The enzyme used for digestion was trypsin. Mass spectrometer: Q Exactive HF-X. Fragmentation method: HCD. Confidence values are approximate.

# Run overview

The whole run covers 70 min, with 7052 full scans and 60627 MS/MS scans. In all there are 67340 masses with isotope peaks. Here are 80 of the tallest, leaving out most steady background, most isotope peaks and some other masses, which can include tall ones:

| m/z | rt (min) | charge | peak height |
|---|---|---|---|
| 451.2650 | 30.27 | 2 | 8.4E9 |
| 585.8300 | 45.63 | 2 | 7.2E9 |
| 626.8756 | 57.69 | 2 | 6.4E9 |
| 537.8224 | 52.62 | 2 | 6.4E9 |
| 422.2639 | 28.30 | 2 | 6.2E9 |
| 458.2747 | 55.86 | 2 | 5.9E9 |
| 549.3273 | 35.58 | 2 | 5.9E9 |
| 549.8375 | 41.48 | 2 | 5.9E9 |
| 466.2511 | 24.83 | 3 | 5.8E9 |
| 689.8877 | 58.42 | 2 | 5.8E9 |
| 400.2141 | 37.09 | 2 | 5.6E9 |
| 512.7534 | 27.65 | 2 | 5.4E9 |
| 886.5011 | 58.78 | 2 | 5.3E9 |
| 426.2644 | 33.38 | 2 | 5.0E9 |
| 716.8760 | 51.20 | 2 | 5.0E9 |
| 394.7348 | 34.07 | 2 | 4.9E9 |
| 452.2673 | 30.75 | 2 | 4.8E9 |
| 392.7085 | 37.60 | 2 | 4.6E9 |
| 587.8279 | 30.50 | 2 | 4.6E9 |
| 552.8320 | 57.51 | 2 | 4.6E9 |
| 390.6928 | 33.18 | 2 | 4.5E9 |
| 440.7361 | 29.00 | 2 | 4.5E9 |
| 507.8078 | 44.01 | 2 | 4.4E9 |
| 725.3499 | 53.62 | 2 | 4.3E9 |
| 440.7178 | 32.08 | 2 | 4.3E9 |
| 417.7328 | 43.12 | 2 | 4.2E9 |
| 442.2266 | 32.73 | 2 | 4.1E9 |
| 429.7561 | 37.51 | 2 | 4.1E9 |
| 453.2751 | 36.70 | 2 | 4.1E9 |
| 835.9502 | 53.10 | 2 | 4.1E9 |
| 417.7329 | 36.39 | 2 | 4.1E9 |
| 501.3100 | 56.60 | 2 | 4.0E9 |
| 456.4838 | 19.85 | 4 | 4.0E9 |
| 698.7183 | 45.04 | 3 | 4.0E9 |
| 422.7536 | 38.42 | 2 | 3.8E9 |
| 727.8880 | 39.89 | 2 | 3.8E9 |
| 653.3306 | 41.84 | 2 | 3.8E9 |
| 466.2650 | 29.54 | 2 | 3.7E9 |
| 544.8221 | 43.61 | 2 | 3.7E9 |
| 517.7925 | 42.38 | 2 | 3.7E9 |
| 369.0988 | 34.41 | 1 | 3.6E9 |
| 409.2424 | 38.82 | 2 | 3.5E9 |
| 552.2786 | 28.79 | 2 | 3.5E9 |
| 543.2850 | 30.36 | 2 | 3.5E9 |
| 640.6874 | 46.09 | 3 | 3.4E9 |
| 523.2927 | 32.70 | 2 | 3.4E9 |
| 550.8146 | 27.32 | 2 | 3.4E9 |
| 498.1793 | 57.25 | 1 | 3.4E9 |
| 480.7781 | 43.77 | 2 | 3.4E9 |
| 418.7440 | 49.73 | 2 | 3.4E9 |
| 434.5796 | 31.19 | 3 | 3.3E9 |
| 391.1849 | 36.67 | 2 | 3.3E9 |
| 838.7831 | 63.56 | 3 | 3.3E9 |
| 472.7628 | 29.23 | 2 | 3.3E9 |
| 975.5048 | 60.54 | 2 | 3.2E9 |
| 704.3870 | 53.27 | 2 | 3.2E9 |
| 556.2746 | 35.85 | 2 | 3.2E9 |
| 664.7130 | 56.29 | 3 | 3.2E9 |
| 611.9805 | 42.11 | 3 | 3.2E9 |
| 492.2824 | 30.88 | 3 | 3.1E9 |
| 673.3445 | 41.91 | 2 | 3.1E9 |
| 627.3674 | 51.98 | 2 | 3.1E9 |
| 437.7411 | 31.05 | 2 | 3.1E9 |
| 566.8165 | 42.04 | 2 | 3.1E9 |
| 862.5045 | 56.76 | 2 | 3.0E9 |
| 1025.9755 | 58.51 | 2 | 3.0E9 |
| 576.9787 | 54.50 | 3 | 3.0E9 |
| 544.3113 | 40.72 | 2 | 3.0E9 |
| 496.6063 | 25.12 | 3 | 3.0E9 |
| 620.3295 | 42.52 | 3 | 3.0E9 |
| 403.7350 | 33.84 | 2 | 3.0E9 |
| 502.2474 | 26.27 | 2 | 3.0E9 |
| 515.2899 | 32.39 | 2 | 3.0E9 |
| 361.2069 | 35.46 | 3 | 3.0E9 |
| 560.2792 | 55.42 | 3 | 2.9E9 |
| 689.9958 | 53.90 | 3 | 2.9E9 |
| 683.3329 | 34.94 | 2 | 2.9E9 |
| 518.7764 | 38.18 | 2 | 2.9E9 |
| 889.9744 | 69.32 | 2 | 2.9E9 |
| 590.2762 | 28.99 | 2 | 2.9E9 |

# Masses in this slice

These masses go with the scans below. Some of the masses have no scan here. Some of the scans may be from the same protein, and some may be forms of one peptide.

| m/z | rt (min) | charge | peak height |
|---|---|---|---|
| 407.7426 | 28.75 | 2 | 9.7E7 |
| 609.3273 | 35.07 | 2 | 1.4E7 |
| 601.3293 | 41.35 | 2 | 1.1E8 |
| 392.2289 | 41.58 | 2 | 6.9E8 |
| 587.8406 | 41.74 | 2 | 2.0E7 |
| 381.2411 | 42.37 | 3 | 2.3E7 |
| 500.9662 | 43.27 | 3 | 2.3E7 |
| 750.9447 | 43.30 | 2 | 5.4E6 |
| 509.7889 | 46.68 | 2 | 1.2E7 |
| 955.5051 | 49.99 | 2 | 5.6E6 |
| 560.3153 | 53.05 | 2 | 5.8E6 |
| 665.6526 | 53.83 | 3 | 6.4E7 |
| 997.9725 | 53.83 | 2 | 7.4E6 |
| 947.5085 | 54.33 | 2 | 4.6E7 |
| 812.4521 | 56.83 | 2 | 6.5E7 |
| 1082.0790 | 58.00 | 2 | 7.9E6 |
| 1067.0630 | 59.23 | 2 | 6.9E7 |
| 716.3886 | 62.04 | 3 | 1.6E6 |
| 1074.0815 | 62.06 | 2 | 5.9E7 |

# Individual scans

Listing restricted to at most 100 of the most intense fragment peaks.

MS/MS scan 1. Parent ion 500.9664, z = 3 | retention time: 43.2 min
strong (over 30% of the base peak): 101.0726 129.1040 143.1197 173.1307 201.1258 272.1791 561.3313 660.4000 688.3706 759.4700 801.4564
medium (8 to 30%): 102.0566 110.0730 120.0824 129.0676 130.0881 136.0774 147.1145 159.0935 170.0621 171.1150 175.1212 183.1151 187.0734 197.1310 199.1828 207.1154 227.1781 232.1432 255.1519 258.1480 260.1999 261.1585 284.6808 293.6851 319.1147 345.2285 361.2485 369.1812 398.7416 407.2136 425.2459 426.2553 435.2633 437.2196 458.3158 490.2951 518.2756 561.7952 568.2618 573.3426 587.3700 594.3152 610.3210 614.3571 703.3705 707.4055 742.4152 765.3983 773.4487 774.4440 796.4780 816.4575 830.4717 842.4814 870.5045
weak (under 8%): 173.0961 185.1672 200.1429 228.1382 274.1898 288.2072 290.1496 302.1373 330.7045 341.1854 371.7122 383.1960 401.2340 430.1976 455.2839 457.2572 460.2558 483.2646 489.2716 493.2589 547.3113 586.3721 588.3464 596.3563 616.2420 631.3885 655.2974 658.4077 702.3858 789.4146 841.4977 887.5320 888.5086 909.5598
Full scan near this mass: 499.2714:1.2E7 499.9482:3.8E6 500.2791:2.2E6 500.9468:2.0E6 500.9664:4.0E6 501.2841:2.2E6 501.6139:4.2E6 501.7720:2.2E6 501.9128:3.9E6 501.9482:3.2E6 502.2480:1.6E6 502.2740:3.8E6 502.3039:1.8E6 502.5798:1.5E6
What it could be:
* VKGESIQVVAETIK	confident
Fragment assignments: 147.1145 y1; 260.1999 y2; 361.2485 y3; 490.2951 y4; 561.3313 y5; 660.4000 y6; 330.7045 y6^2+; 759.4700 y7; 887.5320 y8; 425.2459 y12^3+; 614.3571 b6; 742.4152 b7; 371.7122 b7^2+; 129.1040 y1-H2O; 130.0881 y1-NH3; 870.5045 y8-NH3; 435.2633 y8-H2O^2+; 483.2646 b5-H2O; 101.0726 imm(Q); 102.0566 imm(E)
Probably mixed in: WIDVVENK [z=2] - 261.1585 y2; 489.2716 y4; 588.3464 y5; 703.3705 y6; 816.4575 y7

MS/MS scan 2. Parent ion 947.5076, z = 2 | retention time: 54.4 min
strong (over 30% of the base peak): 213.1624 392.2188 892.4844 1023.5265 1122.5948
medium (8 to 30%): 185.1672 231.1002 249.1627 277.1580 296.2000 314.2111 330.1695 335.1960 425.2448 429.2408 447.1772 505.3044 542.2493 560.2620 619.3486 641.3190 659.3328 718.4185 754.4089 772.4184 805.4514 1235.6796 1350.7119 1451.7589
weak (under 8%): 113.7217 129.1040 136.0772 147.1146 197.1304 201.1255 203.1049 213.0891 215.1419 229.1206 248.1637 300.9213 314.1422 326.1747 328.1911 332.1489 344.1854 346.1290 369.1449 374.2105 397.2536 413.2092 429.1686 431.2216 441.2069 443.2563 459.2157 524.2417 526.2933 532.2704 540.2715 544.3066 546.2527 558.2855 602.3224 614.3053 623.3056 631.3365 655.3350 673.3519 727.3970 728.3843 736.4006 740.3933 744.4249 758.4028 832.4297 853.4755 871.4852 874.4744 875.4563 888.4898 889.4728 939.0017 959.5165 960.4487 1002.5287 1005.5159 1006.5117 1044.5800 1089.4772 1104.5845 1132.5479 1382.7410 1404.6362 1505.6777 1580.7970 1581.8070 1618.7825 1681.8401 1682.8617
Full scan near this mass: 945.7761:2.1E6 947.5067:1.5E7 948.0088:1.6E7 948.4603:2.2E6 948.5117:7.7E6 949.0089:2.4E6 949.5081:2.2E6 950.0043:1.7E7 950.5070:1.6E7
What it could be:
* VLTETDLVMSSVNIGSTK	confident
Fragment assignments: 147.1146 y1; 248.1637 y2; 335.1960 y3; 392.2188 y4; 505.3044 y5; 619.3486 y6; 718.4185 y7; 805.4514 y8; 892.4844 y9; 1023.5265 y10; 1122.5948 y11; 1235.6796 y12; 1350.7119 y13; 1451.7589 y14; 1580.7970 y15; 1681.8401 y16; 213.1624 b2; 314.2111 b3; 443.2563 b4; 544.3066 b5; 659.3328 b6; 772.4184 b7; 871.4852 b8; 1002.5287 b9; 129.1040 y1-H2O; 374.2105 y4-H2O; 602.3224 y6-NH3; 874.4744 y9-H2O; 875.4563 y9-NH3; 1005.5159 y10-H2O; 1104.5845 y11-H2O; 832.4297 y16-H2O^2+; 296.2000 b3-H2O; 425.2448 b4-H2O; 526.2933 b5-H2O; 641.3190 b6-H2O; 754.4089 b7-H2O; 853.4755 b8-H2O; 185.1672 a2; 631.3365 a6; 744.4249 a7; 939.0017 parent-NH3^2+; 197.1304 int(LT-H2O); 201.1255 int(DL-CO); 203.1049 int(TE-CO); 213.0891 int(TE-H2O); 215.1419 int(LT); 229.1206 int(DL); 231.1002 int(TE); 326.1747 int(LTE-H2O); 328.1911 int(DLV); 330.1695 int(TDL); 332.1489 int(TET); 344.1854 int(LTE); 346.1290 int(ETD); 429.2408 int(TDLV); 447.1772 int(TETD); 459.2157 int(ETDL); 1006.5117 y10-H2O isotope; 1581.8070 y15 isotope

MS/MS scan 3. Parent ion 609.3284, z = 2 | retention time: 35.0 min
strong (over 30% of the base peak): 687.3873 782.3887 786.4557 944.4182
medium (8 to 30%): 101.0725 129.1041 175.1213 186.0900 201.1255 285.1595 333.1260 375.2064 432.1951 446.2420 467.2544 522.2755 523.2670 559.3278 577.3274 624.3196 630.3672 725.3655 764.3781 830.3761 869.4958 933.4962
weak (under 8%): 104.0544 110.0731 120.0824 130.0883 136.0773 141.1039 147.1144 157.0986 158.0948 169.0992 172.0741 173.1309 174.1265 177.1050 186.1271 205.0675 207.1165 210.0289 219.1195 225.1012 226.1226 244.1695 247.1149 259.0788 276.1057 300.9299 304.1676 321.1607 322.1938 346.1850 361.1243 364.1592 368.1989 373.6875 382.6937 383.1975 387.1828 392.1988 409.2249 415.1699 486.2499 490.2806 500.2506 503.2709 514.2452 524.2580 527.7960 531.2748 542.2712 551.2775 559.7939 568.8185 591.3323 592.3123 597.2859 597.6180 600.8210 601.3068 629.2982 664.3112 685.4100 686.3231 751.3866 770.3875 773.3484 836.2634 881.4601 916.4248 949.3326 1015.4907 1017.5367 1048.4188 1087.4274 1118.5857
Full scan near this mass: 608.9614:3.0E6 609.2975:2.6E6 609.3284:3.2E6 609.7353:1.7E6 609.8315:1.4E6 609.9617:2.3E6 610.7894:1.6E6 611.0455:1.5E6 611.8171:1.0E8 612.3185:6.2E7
What it could be:
* VGQM(+15.99)VGALAAER	confident
Fragment assignments: 175.1213 y1; 304.1676 y2; 375.2064 y3; 446.2420 y4; 559.3278 y5; 630.3672 y6; 687.3873 y7; 786.4557 y8; 933.4962 y9; 467.2544 y9^2+; 531.2748 y10^2+; 1118.5857 y11; 559.7939 y11^2+; 157.0986 b2; 285.1595 b3; 432.1951 b4; 158.0948 y1-NH3; 869.4958 y9-CH4SO; 522.2755 y10-H2O^2+; 527.7960 y11-CH4SO^2+; 551.2775 y11-NH3^2+; 368.1989 b4-CH4SO; 415.1699 b4-NH3; 514.2452 b5-NH3; 129.1041 a2; 577.3274 parent-CH4SO^2+; 600.8210 parent-NH3^2+; 186.0900 int(GQ); 219.1195 int(M(+15.99)V-CO); 247.1149 int(M(+15.99)V); 276.1057 int(QM(+15.99)); 333.1260 int(GQM(+15.99)); 101.0725 imm(Q); 104.0544 imm(M)

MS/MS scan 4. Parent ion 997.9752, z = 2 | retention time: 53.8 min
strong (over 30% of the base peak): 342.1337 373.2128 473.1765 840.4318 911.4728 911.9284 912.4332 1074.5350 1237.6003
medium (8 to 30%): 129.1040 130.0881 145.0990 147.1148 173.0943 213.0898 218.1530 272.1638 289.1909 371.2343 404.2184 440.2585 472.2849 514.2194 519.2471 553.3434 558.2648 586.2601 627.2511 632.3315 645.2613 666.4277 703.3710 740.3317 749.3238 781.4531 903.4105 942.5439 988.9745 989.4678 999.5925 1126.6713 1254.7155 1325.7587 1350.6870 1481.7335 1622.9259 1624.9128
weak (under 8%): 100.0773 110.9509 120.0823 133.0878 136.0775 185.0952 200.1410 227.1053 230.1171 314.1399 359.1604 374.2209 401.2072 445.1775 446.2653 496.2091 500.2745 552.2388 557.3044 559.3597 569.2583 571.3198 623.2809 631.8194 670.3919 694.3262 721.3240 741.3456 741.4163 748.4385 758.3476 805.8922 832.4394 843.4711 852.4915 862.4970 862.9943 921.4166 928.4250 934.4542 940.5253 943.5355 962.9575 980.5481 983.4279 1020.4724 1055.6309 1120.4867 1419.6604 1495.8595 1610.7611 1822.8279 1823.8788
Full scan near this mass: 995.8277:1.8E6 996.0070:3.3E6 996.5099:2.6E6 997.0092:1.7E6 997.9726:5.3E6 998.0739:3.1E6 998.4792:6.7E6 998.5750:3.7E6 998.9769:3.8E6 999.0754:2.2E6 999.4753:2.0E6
What it could be:
* ATPDEMLYYAHALDDAAK	confident
Fragment assignments: 147.1148 y1; 218.1530 y2; 289.1909 y3; 404.2184 y4; 519.2471 y5; 632.3315 y6; 703.3710 y7; 840.4318 y8; 911.4728 y9; 1074.5350 y10; 1237.6003 y11; 1350.6870 y12; 1481.7335 y13; 1610.7611 y14; 805.8922 y14^2+; 911.9284 y16^2+; 173.0943 b2; 514.2194 b5; 645.2613 b6; 758.3476 b7; 921.4166 b8; 129.1040 y1-H2O; 130.0881 y1-NH3; 200.1410 y2-H2O; 272.1638 y3-NH3; 903.4105 y16-NH3^2+; 496.2091 b5-H2O; 627.2511 b6-H2O; 740.3317 b7-H2O; 145.0990 a2; 988.9745 parent-H2O^2+; 989.4678 parent-NH3^2+; 185.0952 int(PD-CO); 213.0898 int(PD); 314.1399 int(TPD); 342.1337 int(PDE); 473.1765 int(PDEM); 586.2601 int(PDEML); 749.3238 int(PDEMLY); 136.0775 imm(Y); 912.4332 y16^2+ isotope

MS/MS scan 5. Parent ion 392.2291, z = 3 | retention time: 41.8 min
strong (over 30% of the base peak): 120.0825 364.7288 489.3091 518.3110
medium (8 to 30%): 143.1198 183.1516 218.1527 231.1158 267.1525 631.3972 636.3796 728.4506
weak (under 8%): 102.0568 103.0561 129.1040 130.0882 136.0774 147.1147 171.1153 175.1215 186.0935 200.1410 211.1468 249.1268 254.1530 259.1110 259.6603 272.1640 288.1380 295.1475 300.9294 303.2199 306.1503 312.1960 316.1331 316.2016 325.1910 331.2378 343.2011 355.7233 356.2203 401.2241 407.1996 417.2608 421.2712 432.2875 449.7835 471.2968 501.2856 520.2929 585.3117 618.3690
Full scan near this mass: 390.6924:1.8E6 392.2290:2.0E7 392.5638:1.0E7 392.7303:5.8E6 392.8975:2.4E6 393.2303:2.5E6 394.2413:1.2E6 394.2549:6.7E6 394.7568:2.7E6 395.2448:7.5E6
What it could be:
* EFGIPITNKR	confident
Fragment assignments: 175.1215 y1; 303.2199 y2; 417.2608 y3; 518.3110 y4; 259.6603 y4^2+; 631.3972 y5; 316.2016 y5^2+; 728.4506 y6; 364.7288 y6^2+; 421.2712 y7^2+; 449.7835 y8^2+; 501.2856 y4-NH3; 355.7233 y6-H2O^2+; 259.1110 b2-H2O; 316.1331 b3-H2O; 102.0568 a1; 249.1268 a2; 306.1503 a3; 143.1198 int(GI-CO); 171.1153 int(GI); 183.1516 int(IP-CO); 211.1468 int(IP); 312.1960 int(PIT); 120.0825 imm(F)
Probably mixed in: FFGTIAK [z=2] - 147.1147 y1; 218.1527 y2; 295.1475 b2; 331.2378 y3; 432.2875 y4; 489.3091 y5; 636.3796 y6

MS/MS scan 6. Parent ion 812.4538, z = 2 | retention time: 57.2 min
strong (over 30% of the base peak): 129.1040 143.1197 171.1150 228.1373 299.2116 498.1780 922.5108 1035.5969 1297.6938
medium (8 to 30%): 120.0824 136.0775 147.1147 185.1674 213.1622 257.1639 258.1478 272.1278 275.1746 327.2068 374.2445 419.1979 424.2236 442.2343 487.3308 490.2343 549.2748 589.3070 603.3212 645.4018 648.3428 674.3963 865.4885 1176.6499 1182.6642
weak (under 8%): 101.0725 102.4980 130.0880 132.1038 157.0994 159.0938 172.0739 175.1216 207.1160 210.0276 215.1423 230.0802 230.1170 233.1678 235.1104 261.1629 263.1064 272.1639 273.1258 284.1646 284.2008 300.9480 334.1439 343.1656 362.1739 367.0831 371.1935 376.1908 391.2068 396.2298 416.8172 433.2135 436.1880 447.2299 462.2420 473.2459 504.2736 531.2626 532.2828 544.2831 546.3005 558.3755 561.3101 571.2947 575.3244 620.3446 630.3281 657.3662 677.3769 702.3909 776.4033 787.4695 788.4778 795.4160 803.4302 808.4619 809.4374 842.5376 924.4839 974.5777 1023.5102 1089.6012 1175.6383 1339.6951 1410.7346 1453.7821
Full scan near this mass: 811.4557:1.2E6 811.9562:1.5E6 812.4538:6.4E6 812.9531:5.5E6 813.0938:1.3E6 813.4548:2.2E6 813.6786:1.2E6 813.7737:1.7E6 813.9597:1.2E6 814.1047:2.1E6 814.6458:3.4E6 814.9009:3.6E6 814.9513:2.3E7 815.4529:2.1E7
What it could be:
* AVGVDFIGGYSALVQK	confident
Fragment assignments: 147.1147 y1; 275.1746 y2; 374.2445 y3; 487.3308 y4; 645.4018 y6; 808.4619 y7; 865.4885 y8; 922.5108 y9; 1035.5969 y10; 1182.6642 y11; 1297.6938 y12; 1453.7821 y14; 171.1150 b2; 228.1373 b3; 327.2068 b4; 442.2343 b5; 589.3070 b6; 702.3909 b7; 129.1040 y1-H2O; 130.0880 y1-NH3; 257.1639 y2-H2O; 258.1478 y2-NH3; 424.2236 b5-H2O; 571.2947 b6-H2O; 143.1197 a2; 299.2116 a4; 561.3101 a6; 674.3963 a7; 157.0994 int(VG); 185.1674 int(LV-CO); 213.1622 int(LV); 233.1678 int(FI-CO); 235.1104 int(DF-CO); 261.1629 int(FI); 263.1064 int(DF); 272.1278 int(GVD); 272.1639 int(SAL); 284.2008 int(ALV); 362.1739 int(VDF); 376.1908 int(DFI); 419.1979 int(GVDF); 433.2135 int(DFIG); 101.0725 imm(Q); 120.0824 imm(F); 136.0775 imm(Y)

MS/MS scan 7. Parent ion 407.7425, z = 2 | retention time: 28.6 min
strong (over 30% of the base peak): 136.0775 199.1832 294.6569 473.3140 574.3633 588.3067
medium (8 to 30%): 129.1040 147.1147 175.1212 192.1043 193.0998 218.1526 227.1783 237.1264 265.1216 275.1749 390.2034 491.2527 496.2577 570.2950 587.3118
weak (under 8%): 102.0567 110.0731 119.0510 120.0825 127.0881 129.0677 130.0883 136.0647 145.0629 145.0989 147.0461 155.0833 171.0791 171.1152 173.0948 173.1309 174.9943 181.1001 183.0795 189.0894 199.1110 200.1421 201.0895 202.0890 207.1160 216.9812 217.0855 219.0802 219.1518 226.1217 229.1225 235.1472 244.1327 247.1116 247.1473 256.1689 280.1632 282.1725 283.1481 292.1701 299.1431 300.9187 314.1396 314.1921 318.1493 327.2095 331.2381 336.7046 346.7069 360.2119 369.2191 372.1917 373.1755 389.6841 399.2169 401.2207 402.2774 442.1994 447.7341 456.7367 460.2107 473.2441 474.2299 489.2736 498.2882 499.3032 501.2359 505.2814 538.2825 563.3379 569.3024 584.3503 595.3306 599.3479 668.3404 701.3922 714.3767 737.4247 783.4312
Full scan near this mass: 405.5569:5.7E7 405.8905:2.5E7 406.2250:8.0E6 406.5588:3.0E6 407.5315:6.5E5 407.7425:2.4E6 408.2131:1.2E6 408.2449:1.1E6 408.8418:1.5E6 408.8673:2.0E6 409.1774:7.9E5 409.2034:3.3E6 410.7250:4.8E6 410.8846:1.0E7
What it could be:
* ILPTN(+0.98)GAK	confident
Fragment assignments: 147.1147 y1; 218.1526 y2; 275.1749 y3; 390.2034 y4; 491.2527 y5; 588.3067 y6; 294.6569 y6^2+; 701.3922 y7; 227.1783 b2; 129.1040 y1-H2O; 130.0883 y1-NH3; 200.1421 y2-H2O; 372.1917 y4-H2O; 373.1755 y4-NH3; 473.2441 y5-H2O; 474.2299 y5-NH3; 237.1264 y5-H2O^2+; 570.2950 y6-H2O; 199.1832 a2; 314.1396 int(PTN(+0.98)); 442.1994 int(PTN(+0.98)GA)

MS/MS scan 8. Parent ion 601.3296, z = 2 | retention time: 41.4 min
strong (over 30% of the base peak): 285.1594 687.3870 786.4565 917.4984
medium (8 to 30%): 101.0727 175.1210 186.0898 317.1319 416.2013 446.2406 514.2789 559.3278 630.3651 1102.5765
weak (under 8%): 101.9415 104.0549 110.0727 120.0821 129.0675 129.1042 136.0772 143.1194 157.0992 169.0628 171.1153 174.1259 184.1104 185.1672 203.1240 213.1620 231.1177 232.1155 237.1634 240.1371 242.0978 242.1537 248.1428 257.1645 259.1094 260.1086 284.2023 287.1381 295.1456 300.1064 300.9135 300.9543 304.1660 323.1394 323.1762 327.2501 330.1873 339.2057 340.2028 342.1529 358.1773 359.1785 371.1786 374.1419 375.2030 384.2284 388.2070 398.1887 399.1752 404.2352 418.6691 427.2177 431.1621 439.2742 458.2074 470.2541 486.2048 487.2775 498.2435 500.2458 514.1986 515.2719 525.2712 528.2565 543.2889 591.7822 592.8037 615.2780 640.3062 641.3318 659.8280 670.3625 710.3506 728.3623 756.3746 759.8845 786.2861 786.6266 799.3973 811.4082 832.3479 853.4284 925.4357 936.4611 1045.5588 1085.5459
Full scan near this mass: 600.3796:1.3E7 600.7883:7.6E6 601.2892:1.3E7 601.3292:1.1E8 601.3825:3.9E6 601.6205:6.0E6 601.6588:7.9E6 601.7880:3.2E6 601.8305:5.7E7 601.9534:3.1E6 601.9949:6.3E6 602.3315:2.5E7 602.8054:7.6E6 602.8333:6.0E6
Relative to scan 3, the neutral mass is about 16.00 Da lighter. Recurring here: that scan's y1, y2, y3, y4, y5, y6, y7 and y8. Shifted by that mass: scan 3's b4 to 416.2013, y9 to 917.4984, y11 to 1102.5765.
What it could be:
* VGQMVGALAAER	confident
Fragment assignments: 175.1210 y1; 304.1660 y2; 375.2030 y3; 446.2406 y4; 559.3278 y5; 630.3651 y6; 687.3870 y7; 786.4565 y8; 917.4984 y9; 1045.5588 y10; 1102.5765 y11; 157.0992 b2; 285.1594 b3; 416.2013 b4; 515.2719 b5; 287.1381 y2-NH3; 358.1773 y3-NH3; 670.3625 y7-NH3; 514.2789 y10-H2O^2+; 1085.5459 y11-NH3; 398.1887 b4-H2O; 399.1752 b4-NH3; 498.2435 b5-NH3; 129.1042 a2; 257.1645 a3; 388.2070 a4; 487.2775 a5; 129.0675 int(GA); 186.0898 int(GQ); 203.1240 int(MV-CO); 231.1177 int(MV); 232.1155 int(QM-CO); 242.1537 int(GAL); 260.1086 int(QM); 317.1319 int(GQM); 359.1785 int(QMV); 101.0727 imm(Q); 104.0549 imm(M)

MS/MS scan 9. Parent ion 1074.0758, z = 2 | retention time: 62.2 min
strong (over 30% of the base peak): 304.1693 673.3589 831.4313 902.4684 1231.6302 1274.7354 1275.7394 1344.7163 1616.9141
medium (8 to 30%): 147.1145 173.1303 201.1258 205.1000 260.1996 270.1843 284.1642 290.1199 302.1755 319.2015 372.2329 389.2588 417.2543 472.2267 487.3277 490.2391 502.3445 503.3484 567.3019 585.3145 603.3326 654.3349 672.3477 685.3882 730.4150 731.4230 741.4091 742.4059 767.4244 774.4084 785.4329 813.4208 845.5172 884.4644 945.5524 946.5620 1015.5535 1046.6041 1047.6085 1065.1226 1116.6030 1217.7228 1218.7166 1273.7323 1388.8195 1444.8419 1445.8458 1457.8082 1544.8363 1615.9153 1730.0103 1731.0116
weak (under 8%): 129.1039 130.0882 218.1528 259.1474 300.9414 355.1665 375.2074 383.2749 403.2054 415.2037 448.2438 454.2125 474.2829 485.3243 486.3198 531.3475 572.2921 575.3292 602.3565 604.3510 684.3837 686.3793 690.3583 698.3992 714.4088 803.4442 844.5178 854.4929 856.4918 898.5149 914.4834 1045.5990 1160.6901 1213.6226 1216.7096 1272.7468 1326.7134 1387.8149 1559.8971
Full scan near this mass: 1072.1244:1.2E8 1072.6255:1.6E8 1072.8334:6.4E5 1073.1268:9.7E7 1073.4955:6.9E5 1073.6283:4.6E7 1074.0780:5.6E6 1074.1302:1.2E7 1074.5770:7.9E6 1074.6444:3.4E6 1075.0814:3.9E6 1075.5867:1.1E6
What it could be:
* TVTMGISLLDTIAGTPQETAK	confident
Fragment assignments: 147.1145 y1; 218.1528 y2; 319.2015 y3; 448.2438 y4; 673.3589 y6; 774.4084 y7; 831.4313 y8; 902.4684 y9; 1015.5535 y10; 1116.6030 y11; 1231.6302 y12; 1344.7163 y13; 1457.8082 y14; 1544.8363 y15; 201.1258 b2; 302.1755 b3; 490.2391 b5; 690.3583 b7; 803.4442 b8; 129.1039 y1-H2O; 130.0882 y1-NH3; 813.4208 y8-H2O; 884.4644 y9-H2O; 1213.6226 y12-H2O; 1326.7134 y13-H2O; 914.4834 y18-H2O^2+; 284.1642 b3-H2O; 415.2037 b4-H2O; 472.2267 b5-H2O; 585.3145 b6-H2O; 672.3477 b7-H2O; 785.4329 b8-H2O; 898.5149 b9-H2O; 173.1303 a2; 290.1199 int(TMG); 355.1665 int(PQE); 403.2054 int(TMGI)

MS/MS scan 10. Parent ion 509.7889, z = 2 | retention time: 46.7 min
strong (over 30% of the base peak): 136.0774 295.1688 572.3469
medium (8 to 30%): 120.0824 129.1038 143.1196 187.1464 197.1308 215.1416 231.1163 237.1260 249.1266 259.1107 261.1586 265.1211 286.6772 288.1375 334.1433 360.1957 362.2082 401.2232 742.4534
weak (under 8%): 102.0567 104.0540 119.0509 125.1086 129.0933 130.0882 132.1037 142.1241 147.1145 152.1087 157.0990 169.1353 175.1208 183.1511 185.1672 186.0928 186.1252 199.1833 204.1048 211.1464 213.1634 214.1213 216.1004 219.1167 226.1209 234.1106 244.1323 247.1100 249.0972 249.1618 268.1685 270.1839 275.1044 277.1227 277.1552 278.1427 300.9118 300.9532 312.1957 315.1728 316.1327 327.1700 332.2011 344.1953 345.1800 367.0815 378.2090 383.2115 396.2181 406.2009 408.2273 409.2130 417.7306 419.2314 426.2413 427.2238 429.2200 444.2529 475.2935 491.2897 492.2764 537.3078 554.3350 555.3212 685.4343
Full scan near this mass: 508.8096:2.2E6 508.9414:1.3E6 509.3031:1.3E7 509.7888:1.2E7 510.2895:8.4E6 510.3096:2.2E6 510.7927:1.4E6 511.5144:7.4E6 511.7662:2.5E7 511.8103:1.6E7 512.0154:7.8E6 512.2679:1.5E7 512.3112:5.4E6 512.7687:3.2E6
Relative to scan 5, the neutral mass is about 156.10 Da lighter. Moved by the same mass: scan 5's y2 to 147.1145 (y1 here), y3 to 261.1586 (y2 here), y4 to 362.2082 (y3 here), y5 to 475.2935 (y4 here), y6 to 572.3469 (y5 here).
What it could be:
* EFGIPITNK	confident
Fragment assignments: 147.1145 y1; 261.1586 y2; 362.2082 y3; 475.2935 y4; 572.3469 y5; 286.6772 y5^2+; 685.4343 y6; 742.4534 y7; 277.1227 b2; 334.1433 b3; 129.1038 y1-H2O; 130.0882 y1-NH3; 244.1323 y2-NH3; 344.1953 y3-H2O; 345.1800 y3-NH3; 554.3350 y5-H2O; 555.3212 y5-NH3; 259.1107 b2-H2O; 316.1327 b3-H2O; 429.2200 b4-H2O; 102.0567 a1; 249.1266 a2; 268.1685 int(GIP); 312.1957 int(PIT); 426.2413 int(PITN); 120.0824 imm(F)

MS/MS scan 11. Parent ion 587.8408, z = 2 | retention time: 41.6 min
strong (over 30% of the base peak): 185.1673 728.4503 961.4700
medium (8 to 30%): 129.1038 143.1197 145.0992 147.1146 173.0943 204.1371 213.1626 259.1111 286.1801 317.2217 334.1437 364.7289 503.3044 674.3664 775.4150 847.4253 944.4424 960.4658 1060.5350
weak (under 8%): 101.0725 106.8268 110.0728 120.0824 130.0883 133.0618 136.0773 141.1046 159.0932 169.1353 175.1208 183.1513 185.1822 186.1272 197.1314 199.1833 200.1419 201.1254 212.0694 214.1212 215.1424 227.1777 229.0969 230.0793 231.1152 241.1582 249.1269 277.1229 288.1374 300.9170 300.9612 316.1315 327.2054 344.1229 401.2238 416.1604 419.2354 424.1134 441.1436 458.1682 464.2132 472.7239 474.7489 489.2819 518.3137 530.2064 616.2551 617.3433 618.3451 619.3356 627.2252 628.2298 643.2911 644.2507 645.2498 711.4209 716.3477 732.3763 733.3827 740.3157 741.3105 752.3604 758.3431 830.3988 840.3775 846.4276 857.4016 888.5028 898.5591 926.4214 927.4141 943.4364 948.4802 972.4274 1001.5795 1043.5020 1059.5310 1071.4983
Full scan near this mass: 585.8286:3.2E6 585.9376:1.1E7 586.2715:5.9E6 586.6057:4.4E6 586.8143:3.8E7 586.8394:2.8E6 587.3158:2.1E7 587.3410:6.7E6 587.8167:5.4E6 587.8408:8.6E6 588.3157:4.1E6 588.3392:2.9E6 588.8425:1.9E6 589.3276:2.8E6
Same neutral mass as scan 5, at another charge and at about the same time. Shared peaks include that scan's y1, y4, y6 and y6^2+.
What it could be:
* EFGIPITNKR	probable
Fragment assignments: 175.1208 y1; 518.3137 y4; 728.4503 y6; 364.7289 y6^2+; 898.5591 y8; 277.1229 b2; 334.1437 b3; 711.4209 y6-NH3; 259.1111 b2-H2O; 316.1315 b3-H2O; 249.1269 a2; 120.0824 imm(F)

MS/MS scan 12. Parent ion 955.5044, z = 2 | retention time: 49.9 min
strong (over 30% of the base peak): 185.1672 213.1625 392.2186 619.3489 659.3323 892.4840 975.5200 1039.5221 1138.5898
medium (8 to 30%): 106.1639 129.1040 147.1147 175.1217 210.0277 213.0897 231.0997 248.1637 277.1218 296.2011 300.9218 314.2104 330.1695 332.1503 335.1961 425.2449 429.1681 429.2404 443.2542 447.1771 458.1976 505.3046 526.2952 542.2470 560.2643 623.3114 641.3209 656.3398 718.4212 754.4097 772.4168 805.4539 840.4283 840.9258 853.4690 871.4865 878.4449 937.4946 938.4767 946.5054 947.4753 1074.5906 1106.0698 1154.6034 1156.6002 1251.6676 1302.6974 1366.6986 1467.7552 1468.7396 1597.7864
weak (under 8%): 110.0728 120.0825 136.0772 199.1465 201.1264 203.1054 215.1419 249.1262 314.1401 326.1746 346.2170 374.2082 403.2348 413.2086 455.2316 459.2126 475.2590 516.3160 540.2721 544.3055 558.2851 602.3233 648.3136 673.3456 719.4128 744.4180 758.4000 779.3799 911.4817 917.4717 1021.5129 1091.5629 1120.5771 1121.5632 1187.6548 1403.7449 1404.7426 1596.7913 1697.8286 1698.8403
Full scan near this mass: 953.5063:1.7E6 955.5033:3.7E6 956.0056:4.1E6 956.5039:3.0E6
Relative to scan 2, this peptide measures about 15.99 Da heavier. The peaks in common include scan 2's y2, y3, y4, y5, y6, y7, y8 and y9. Shifted by that mass: that scan's y10 to 1039.5221, y11 to 1138.5898, y12 to 1251.6676, y13 to 1366.6986, y14 to 1467.7552.
What it could be:
* VLTETDLVM(+15.99)SSVNIGSTK	confident
Fragment assignments: 147.1147 y1; 248.1637 y2; 335.1961 y3; 392.2186 y4; 505.3046 y5; 619.3489 y6; 718.4212 y7; 805.4539 y8; 892.4840 y9; 1039.5221 y10; 1138.5898 y11; 1251.6676 y12; 1366.6986 y13; 1467.7552 y14; 1596.7913 y15; 213.1625 b2; 314.2104 b3; 443.2542 b4; 544.3055 b5; 659.3323 b6; 772.4168 b7; 871.4865 b8; 129.1040 y1-H2O; 374.2082 y4-H2O; 602.3233 y6-NH3; 975.5200 y10-CH4SO; 1021.5129 y10-H2O; 1074.5906 y11-CH4SO; 1120.5771 y11-H2O; 1121.5632 y11-NH3; 1302.6974 y13-CH4SO; 1403.7449 y14-CH4SO; 840.4283 y16-H2O^2+; 296.2011 b3-H2O; 425.2449 b4-H2O; 526.2952 b5-H2O; 641.3209 b6-H2O; 754.4097 b7-H2O; 853.4690 b8-H2O; 185.1672 a2; 744.4180 a7; 946.5054 parent-H2O^2+; 203.1054 int(TE-CO); 213.0897 int(TE-H2O); 215.1419 int(LT); 231.0997 int(TE); 314.1401 int(TET-H2O); 330.1695 int(TDL); 332.1503 int(TET); 429.2404 int(TDLV); 447.1771 int(TETD); 459.2126 int(ETDL); 840.9258 y16-H2O^2+ isotope; 1404.7426 y14-CH4SO isotope; 1597.7864 y15 isotope

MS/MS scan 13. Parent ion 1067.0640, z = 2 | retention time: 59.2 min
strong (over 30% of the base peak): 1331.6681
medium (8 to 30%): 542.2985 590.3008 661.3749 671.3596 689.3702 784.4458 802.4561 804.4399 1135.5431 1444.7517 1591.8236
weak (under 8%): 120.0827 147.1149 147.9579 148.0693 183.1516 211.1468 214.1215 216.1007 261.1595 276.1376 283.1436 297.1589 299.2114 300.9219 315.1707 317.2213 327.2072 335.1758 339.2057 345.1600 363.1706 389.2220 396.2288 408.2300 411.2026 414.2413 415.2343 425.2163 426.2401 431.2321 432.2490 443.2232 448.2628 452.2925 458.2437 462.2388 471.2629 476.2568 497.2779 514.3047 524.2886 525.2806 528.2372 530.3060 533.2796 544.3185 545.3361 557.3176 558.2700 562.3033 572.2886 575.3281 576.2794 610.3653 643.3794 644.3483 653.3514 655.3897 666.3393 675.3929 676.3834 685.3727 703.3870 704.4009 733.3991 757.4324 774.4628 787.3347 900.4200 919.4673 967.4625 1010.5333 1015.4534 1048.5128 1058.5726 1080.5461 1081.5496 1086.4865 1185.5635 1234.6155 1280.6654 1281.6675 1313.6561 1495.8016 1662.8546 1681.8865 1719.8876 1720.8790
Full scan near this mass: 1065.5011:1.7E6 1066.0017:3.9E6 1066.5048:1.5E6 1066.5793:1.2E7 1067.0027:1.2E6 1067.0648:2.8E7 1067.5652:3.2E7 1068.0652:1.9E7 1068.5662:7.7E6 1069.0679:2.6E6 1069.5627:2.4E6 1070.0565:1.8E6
What it could be:
* VGGLSGAFIPVSEDAGMIDAVK	confident
Fragment assignments: 147.1149 y1; 317.2213 y3; 432.2490 y4; 545.3361 y5; 676.3834 y6; 733.3991 y7; 804.4399 y8; 919.4673 y9; 1048.5128 y10; 1135.5431 y11; 1234.6155 y12; 1331.6681 y13; 666.3393 y13^2+; 1444.7517 y14; 1591.8236 y15; 1662.8546 y16; 1719.8876 y17; 214.1215 b3; 327.2072 b4; 414.2413 b5; 471.2629 b6; 542.2985 b7; 689.3702 b8; 802.4561 b9; 299.2114 y3-H2O; 1313.6561 y13-H2O; 396.2288 b5-H2O; 524.2886 b7-H2O; 671.3596 b8-H2O; 784.4458 b9-H2O; 514.3047 a7; 661.3749 a8; 774.4628 a9; 216.1007 int(SGA); 276.1376 int(GAF); 315.1707 int(GGLS); 363.1706 int(SGAF); 389.2220 int(GAFI); 528.2372 int(PVSED); 120.0827 imm(F); 1720.8790 y17 isotope
Probably mixed in: LPLQGETISIIDQTTNFGGK [z=2] - 211.1468 b2; 261.1595 y3; 408.2300 y4; 452.2925 b4; 967.4625 y9; 1080.5461 y10; 1280.6654 y12

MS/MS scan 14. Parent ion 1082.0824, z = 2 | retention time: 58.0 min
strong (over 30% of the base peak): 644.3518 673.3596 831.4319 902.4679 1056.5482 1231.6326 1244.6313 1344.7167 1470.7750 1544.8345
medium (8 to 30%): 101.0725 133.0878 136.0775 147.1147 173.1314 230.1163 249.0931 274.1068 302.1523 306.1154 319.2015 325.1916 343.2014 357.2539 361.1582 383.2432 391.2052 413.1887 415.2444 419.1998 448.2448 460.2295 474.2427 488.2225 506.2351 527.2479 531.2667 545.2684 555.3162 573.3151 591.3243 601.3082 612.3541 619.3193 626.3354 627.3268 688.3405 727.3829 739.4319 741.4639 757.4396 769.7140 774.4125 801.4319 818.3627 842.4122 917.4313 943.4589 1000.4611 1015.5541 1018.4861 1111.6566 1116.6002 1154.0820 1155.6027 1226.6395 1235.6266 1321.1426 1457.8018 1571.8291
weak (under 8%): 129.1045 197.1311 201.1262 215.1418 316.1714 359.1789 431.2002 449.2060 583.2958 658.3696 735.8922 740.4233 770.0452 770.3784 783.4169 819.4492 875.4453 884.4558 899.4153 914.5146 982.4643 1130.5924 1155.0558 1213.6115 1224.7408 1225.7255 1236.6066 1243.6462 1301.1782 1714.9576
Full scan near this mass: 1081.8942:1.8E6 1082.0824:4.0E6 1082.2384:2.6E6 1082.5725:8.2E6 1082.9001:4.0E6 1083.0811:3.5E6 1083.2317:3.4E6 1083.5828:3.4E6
Relative to scan 9, the neutral mass is about 16.01 Da heavier. The peaks in common include scan 9's y8, y9, y10, y11, y12, y13, y14 and y15.
What it could be:
* TVTM(+15.99)GISLLDTIAGTPQETAK	confident
Fragment assignments: 147.1147 y1; 319.2015 y3; 448.2448 y4; 673.3596 y6; 774.4125 y7; 831.4319 y8; 902.4679 y9; 1015.5541 y10; 1116.6002 y11; 1231.6326 y12; 1344.7167 y13; 1457.8018 y14; 1544.8345 y15; 1714.9576 y17; 201.1262 b2; 506.2351 b5; 619.3193 b6; 129.1045 y1-H2O; 884.4558 y9-H2O; 1213.6115 y12-H2O; 431.2002 b4-H2O; 488.2225 b5-H2O; 555.3162 b6-CH4SO; 601.3082 b6-H2O; 688.3405 b7-H2O; 801.4319 b8-H2O; 914.5146 b9-H2O; 1130.5924 b11-H2O; 173.1314 a2; 591.3243 a6; 197.1311 int(TI-H2O); 215.1418 int(TI); 230.1163 int(AGT); 249.0931 int(TM(+15.99)); 306.1154 int(TM(+15.99)G); 343.2014 int(TIAG); 419.1998 int(TM(+15.99)GI); 101.0725 imm(Q)

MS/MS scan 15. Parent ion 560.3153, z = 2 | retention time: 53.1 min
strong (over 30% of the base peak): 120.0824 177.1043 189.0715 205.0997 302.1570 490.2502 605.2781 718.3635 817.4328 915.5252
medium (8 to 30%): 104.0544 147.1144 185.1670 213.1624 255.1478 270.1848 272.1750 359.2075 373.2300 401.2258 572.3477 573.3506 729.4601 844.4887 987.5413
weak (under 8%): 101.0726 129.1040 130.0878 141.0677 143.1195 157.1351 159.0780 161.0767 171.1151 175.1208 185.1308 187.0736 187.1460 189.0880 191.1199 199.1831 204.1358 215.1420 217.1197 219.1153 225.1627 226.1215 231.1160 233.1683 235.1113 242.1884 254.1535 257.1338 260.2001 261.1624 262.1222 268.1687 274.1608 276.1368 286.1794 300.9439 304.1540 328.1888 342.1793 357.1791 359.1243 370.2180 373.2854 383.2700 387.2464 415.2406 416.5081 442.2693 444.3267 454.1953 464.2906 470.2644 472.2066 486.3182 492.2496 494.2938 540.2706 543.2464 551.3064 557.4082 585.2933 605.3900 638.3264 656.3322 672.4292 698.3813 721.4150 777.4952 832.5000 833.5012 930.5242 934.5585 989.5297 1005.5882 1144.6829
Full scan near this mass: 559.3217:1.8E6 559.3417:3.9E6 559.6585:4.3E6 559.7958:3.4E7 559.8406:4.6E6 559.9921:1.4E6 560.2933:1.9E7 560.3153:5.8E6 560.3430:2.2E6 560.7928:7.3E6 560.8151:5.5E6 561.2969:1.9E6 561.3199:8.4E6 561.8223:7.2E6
What it could be:
* GFAN(+0.98)GDLALIK	confident
Fragment assignments: 147.1144 y1; 260.2001 y2; 373.2854 y3; 444.3267 y4; 557.4082 y5; 729.4601 y7; 844.4887 y8; 915.5252 y9; 205.0997 b2; 276.1368 b3; 129.1040 y1-H2O; 130.0878 y1-NH3; 242.1884 y2-H2O; 177.1043 a2; 551.3064 parent-H2O^2+; 357.1791 int(GDLA); 359.1243 int(AN(+0.98)GD); 120.0824 imm(F)

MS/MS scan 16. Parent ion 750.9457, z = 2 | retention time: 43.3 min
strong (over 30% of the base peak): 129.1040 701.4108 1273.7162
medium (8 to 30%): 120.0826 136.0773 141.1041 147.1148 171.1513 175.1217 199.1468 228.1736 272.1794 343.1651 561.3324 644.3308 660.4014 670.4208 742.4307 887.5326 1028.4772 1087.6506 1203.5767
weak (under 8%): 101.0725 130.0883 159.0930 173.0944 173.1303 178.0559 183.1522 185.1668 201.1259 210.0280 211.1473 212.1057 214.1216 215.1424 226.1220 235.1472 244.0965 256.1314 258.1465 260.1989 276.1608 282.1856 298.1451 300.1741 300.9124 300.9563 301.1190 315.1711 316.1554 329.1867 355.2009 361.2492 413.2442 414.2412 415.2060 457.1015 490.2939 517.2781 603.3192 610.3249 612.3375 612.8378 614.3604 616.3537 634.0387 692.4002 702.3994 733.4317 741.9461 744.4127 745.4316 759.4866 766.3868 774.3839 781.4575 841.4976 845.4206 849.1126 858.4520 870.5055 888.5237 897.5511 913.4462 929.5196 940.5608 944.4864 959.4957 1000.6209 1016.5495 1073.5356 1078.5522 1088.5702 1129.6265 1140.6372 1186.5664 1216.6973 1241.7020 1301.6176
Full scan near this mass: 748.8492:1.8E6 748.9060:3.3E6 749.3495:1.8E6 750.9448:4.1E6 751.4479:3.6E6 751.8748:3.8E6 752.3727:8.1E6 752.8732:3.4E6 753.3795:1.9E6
Same neutral mass as scan 1, at another charge and at about the same time. The peaks in common include that scan's b6, y1, y2, y3, y4, y5, y6 and y8.
What it could be:
* VKGESIQVVAETIK	confident
Fragment assignments: 147.1148 y1; 260.1989 y2; 361.2492 y3; 490.2939 y4; 561.3324 y5; 660.4014 y6; 887.5326 y8; 1000.6209 y9; 1087.6506 y10; 1216.6973 y11; 1273.7162 y12; 701.4108 y13^2+; 228.1736 b2; 414.2412 b4; 614.3604 b6; 841.4976 b8; 940.5608 b9; 1140.6372 b11; 1241.7020 b12; 129.1040 y1-H2O; 130.0883 y1-NH3; 870.5055 y8-NH3; 692.4002 y13-H2O^2+; 211.1473 b2-NH3; 612.3375 b12-H2O^2+; 612.8378 b12-NH3^2+; 741.9461 parent-H2O^2+; 742.4307 parent-NH3^2+; 315.1711 int(KGE); 329.1867 int(SIQ); 101.0725 imm(Q)
Probably mixed in: IWDETNQVNLDR [z=2] - 175.1217 y1; 300.1741 b2; 415.2060 b3; 517.2781 y4; 616.3537 y5; 744.4127 y6; 858.4520 y7; 1203.5767 y10

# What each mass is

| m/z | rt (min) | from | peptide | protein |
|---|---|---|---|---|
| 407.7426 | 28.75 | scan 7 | ILPTN(+0.98)GAK | UPF0210 protein KII88_06335 (A0AB35FZI2) |
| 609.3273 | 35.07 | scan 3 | VGQM(+15.99)VGALAAER | UPF0210 protein KII88_06335 (A0AB35FZI2) |
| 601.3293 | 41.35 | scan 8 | VGQMVGALAAER | UPF0210 protein KII88_06335 (A0AB35FZI2) |
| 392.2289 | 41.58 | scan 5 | EFGIPITNKR | UPF0210 protein KII88_06335 (A0AB35FZI2) |
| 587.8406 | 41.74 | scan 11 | EFGIPITNKR | UPF0210 protein KII88_06335 (A0AB35FZI2) |
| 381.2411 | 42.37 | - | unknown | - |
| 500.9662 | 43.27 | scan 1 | VKGESIQVVAETIK | UPF0210 protein KII88_06335 (A0AB35FZI2) |
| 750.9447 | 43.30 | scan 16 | VKGESIQVVAETIK | UPF0210 protein KII88_06335 (A0AB35FZI2) |
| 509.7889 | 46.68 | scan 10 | EFGIPITNK | UPF0210 protein KII88_06335 (A0AB35FZI2) |
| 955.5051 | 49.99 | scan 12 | VLTETDLVM(+15.99)SSVNIGSTK | UPF0210 protein KII88_06335 (A0AB35FZI2) |
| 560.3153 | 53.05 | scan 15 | GFAN(+0.98)GDLALIK | UPF0210 protein KII88_06335 (A0AB35FZI2) |
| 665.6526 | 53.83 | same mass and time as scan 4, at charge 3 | ATPDEMLYYAHALDDAAK | UPF0210 protein KII88_06335 (A0AB35FZI2) |
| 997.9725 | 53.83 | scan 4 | ATPDEMLYYAHALDDAAK | UPF0210 protein KII88_06335 (A0AB35FZI2) |
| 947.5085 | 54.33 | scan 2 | VLTETDLVMSSVNIGSTK | UPF0210 protein KII88_06335 (A0AB35FZI2) |
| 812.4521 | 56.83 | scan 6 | AVGVDFIGGYSALVQK | UPF0210 protein KII88_06335 (A0AB35FZI2) |
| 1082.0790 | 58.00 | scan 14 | TVTM(+15.99)GISLLDTIAGTPQETAK | UPF0210 protein KII88_06335 (A0AB35FZI2) |
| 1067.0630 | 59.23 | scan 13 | VGGLSGAFIPVSEDAGMIDAVK | UPF0210 protein KII88_06335 (A0AB35FZI2) |
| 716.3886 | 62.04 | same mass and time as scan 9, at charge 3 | TVTMGISLLDTIAGTPQETAK | UPF0210 protein KII88_06335 (A0AB35FZI2) |
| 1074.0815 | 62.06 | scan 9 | TVTMGISLLDTIAGTPQETAK | UPF0210 protein KII88_06335 (A0AB35FZI2) |

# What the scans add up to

- Scans 1, 2, 3, 4, 5, 6, 7, 8, 9, 10, 11, 12, 13, 14, 15 and 16: 11 peptides of UPF0210 protein KII88_06335 (KII88_06335, A0AB35FZI2). These scans cover residues 22-42, 65-74, 87-131, 136-153, 226-239, 248-259, 320-341 and 397-404 of its 447 residues.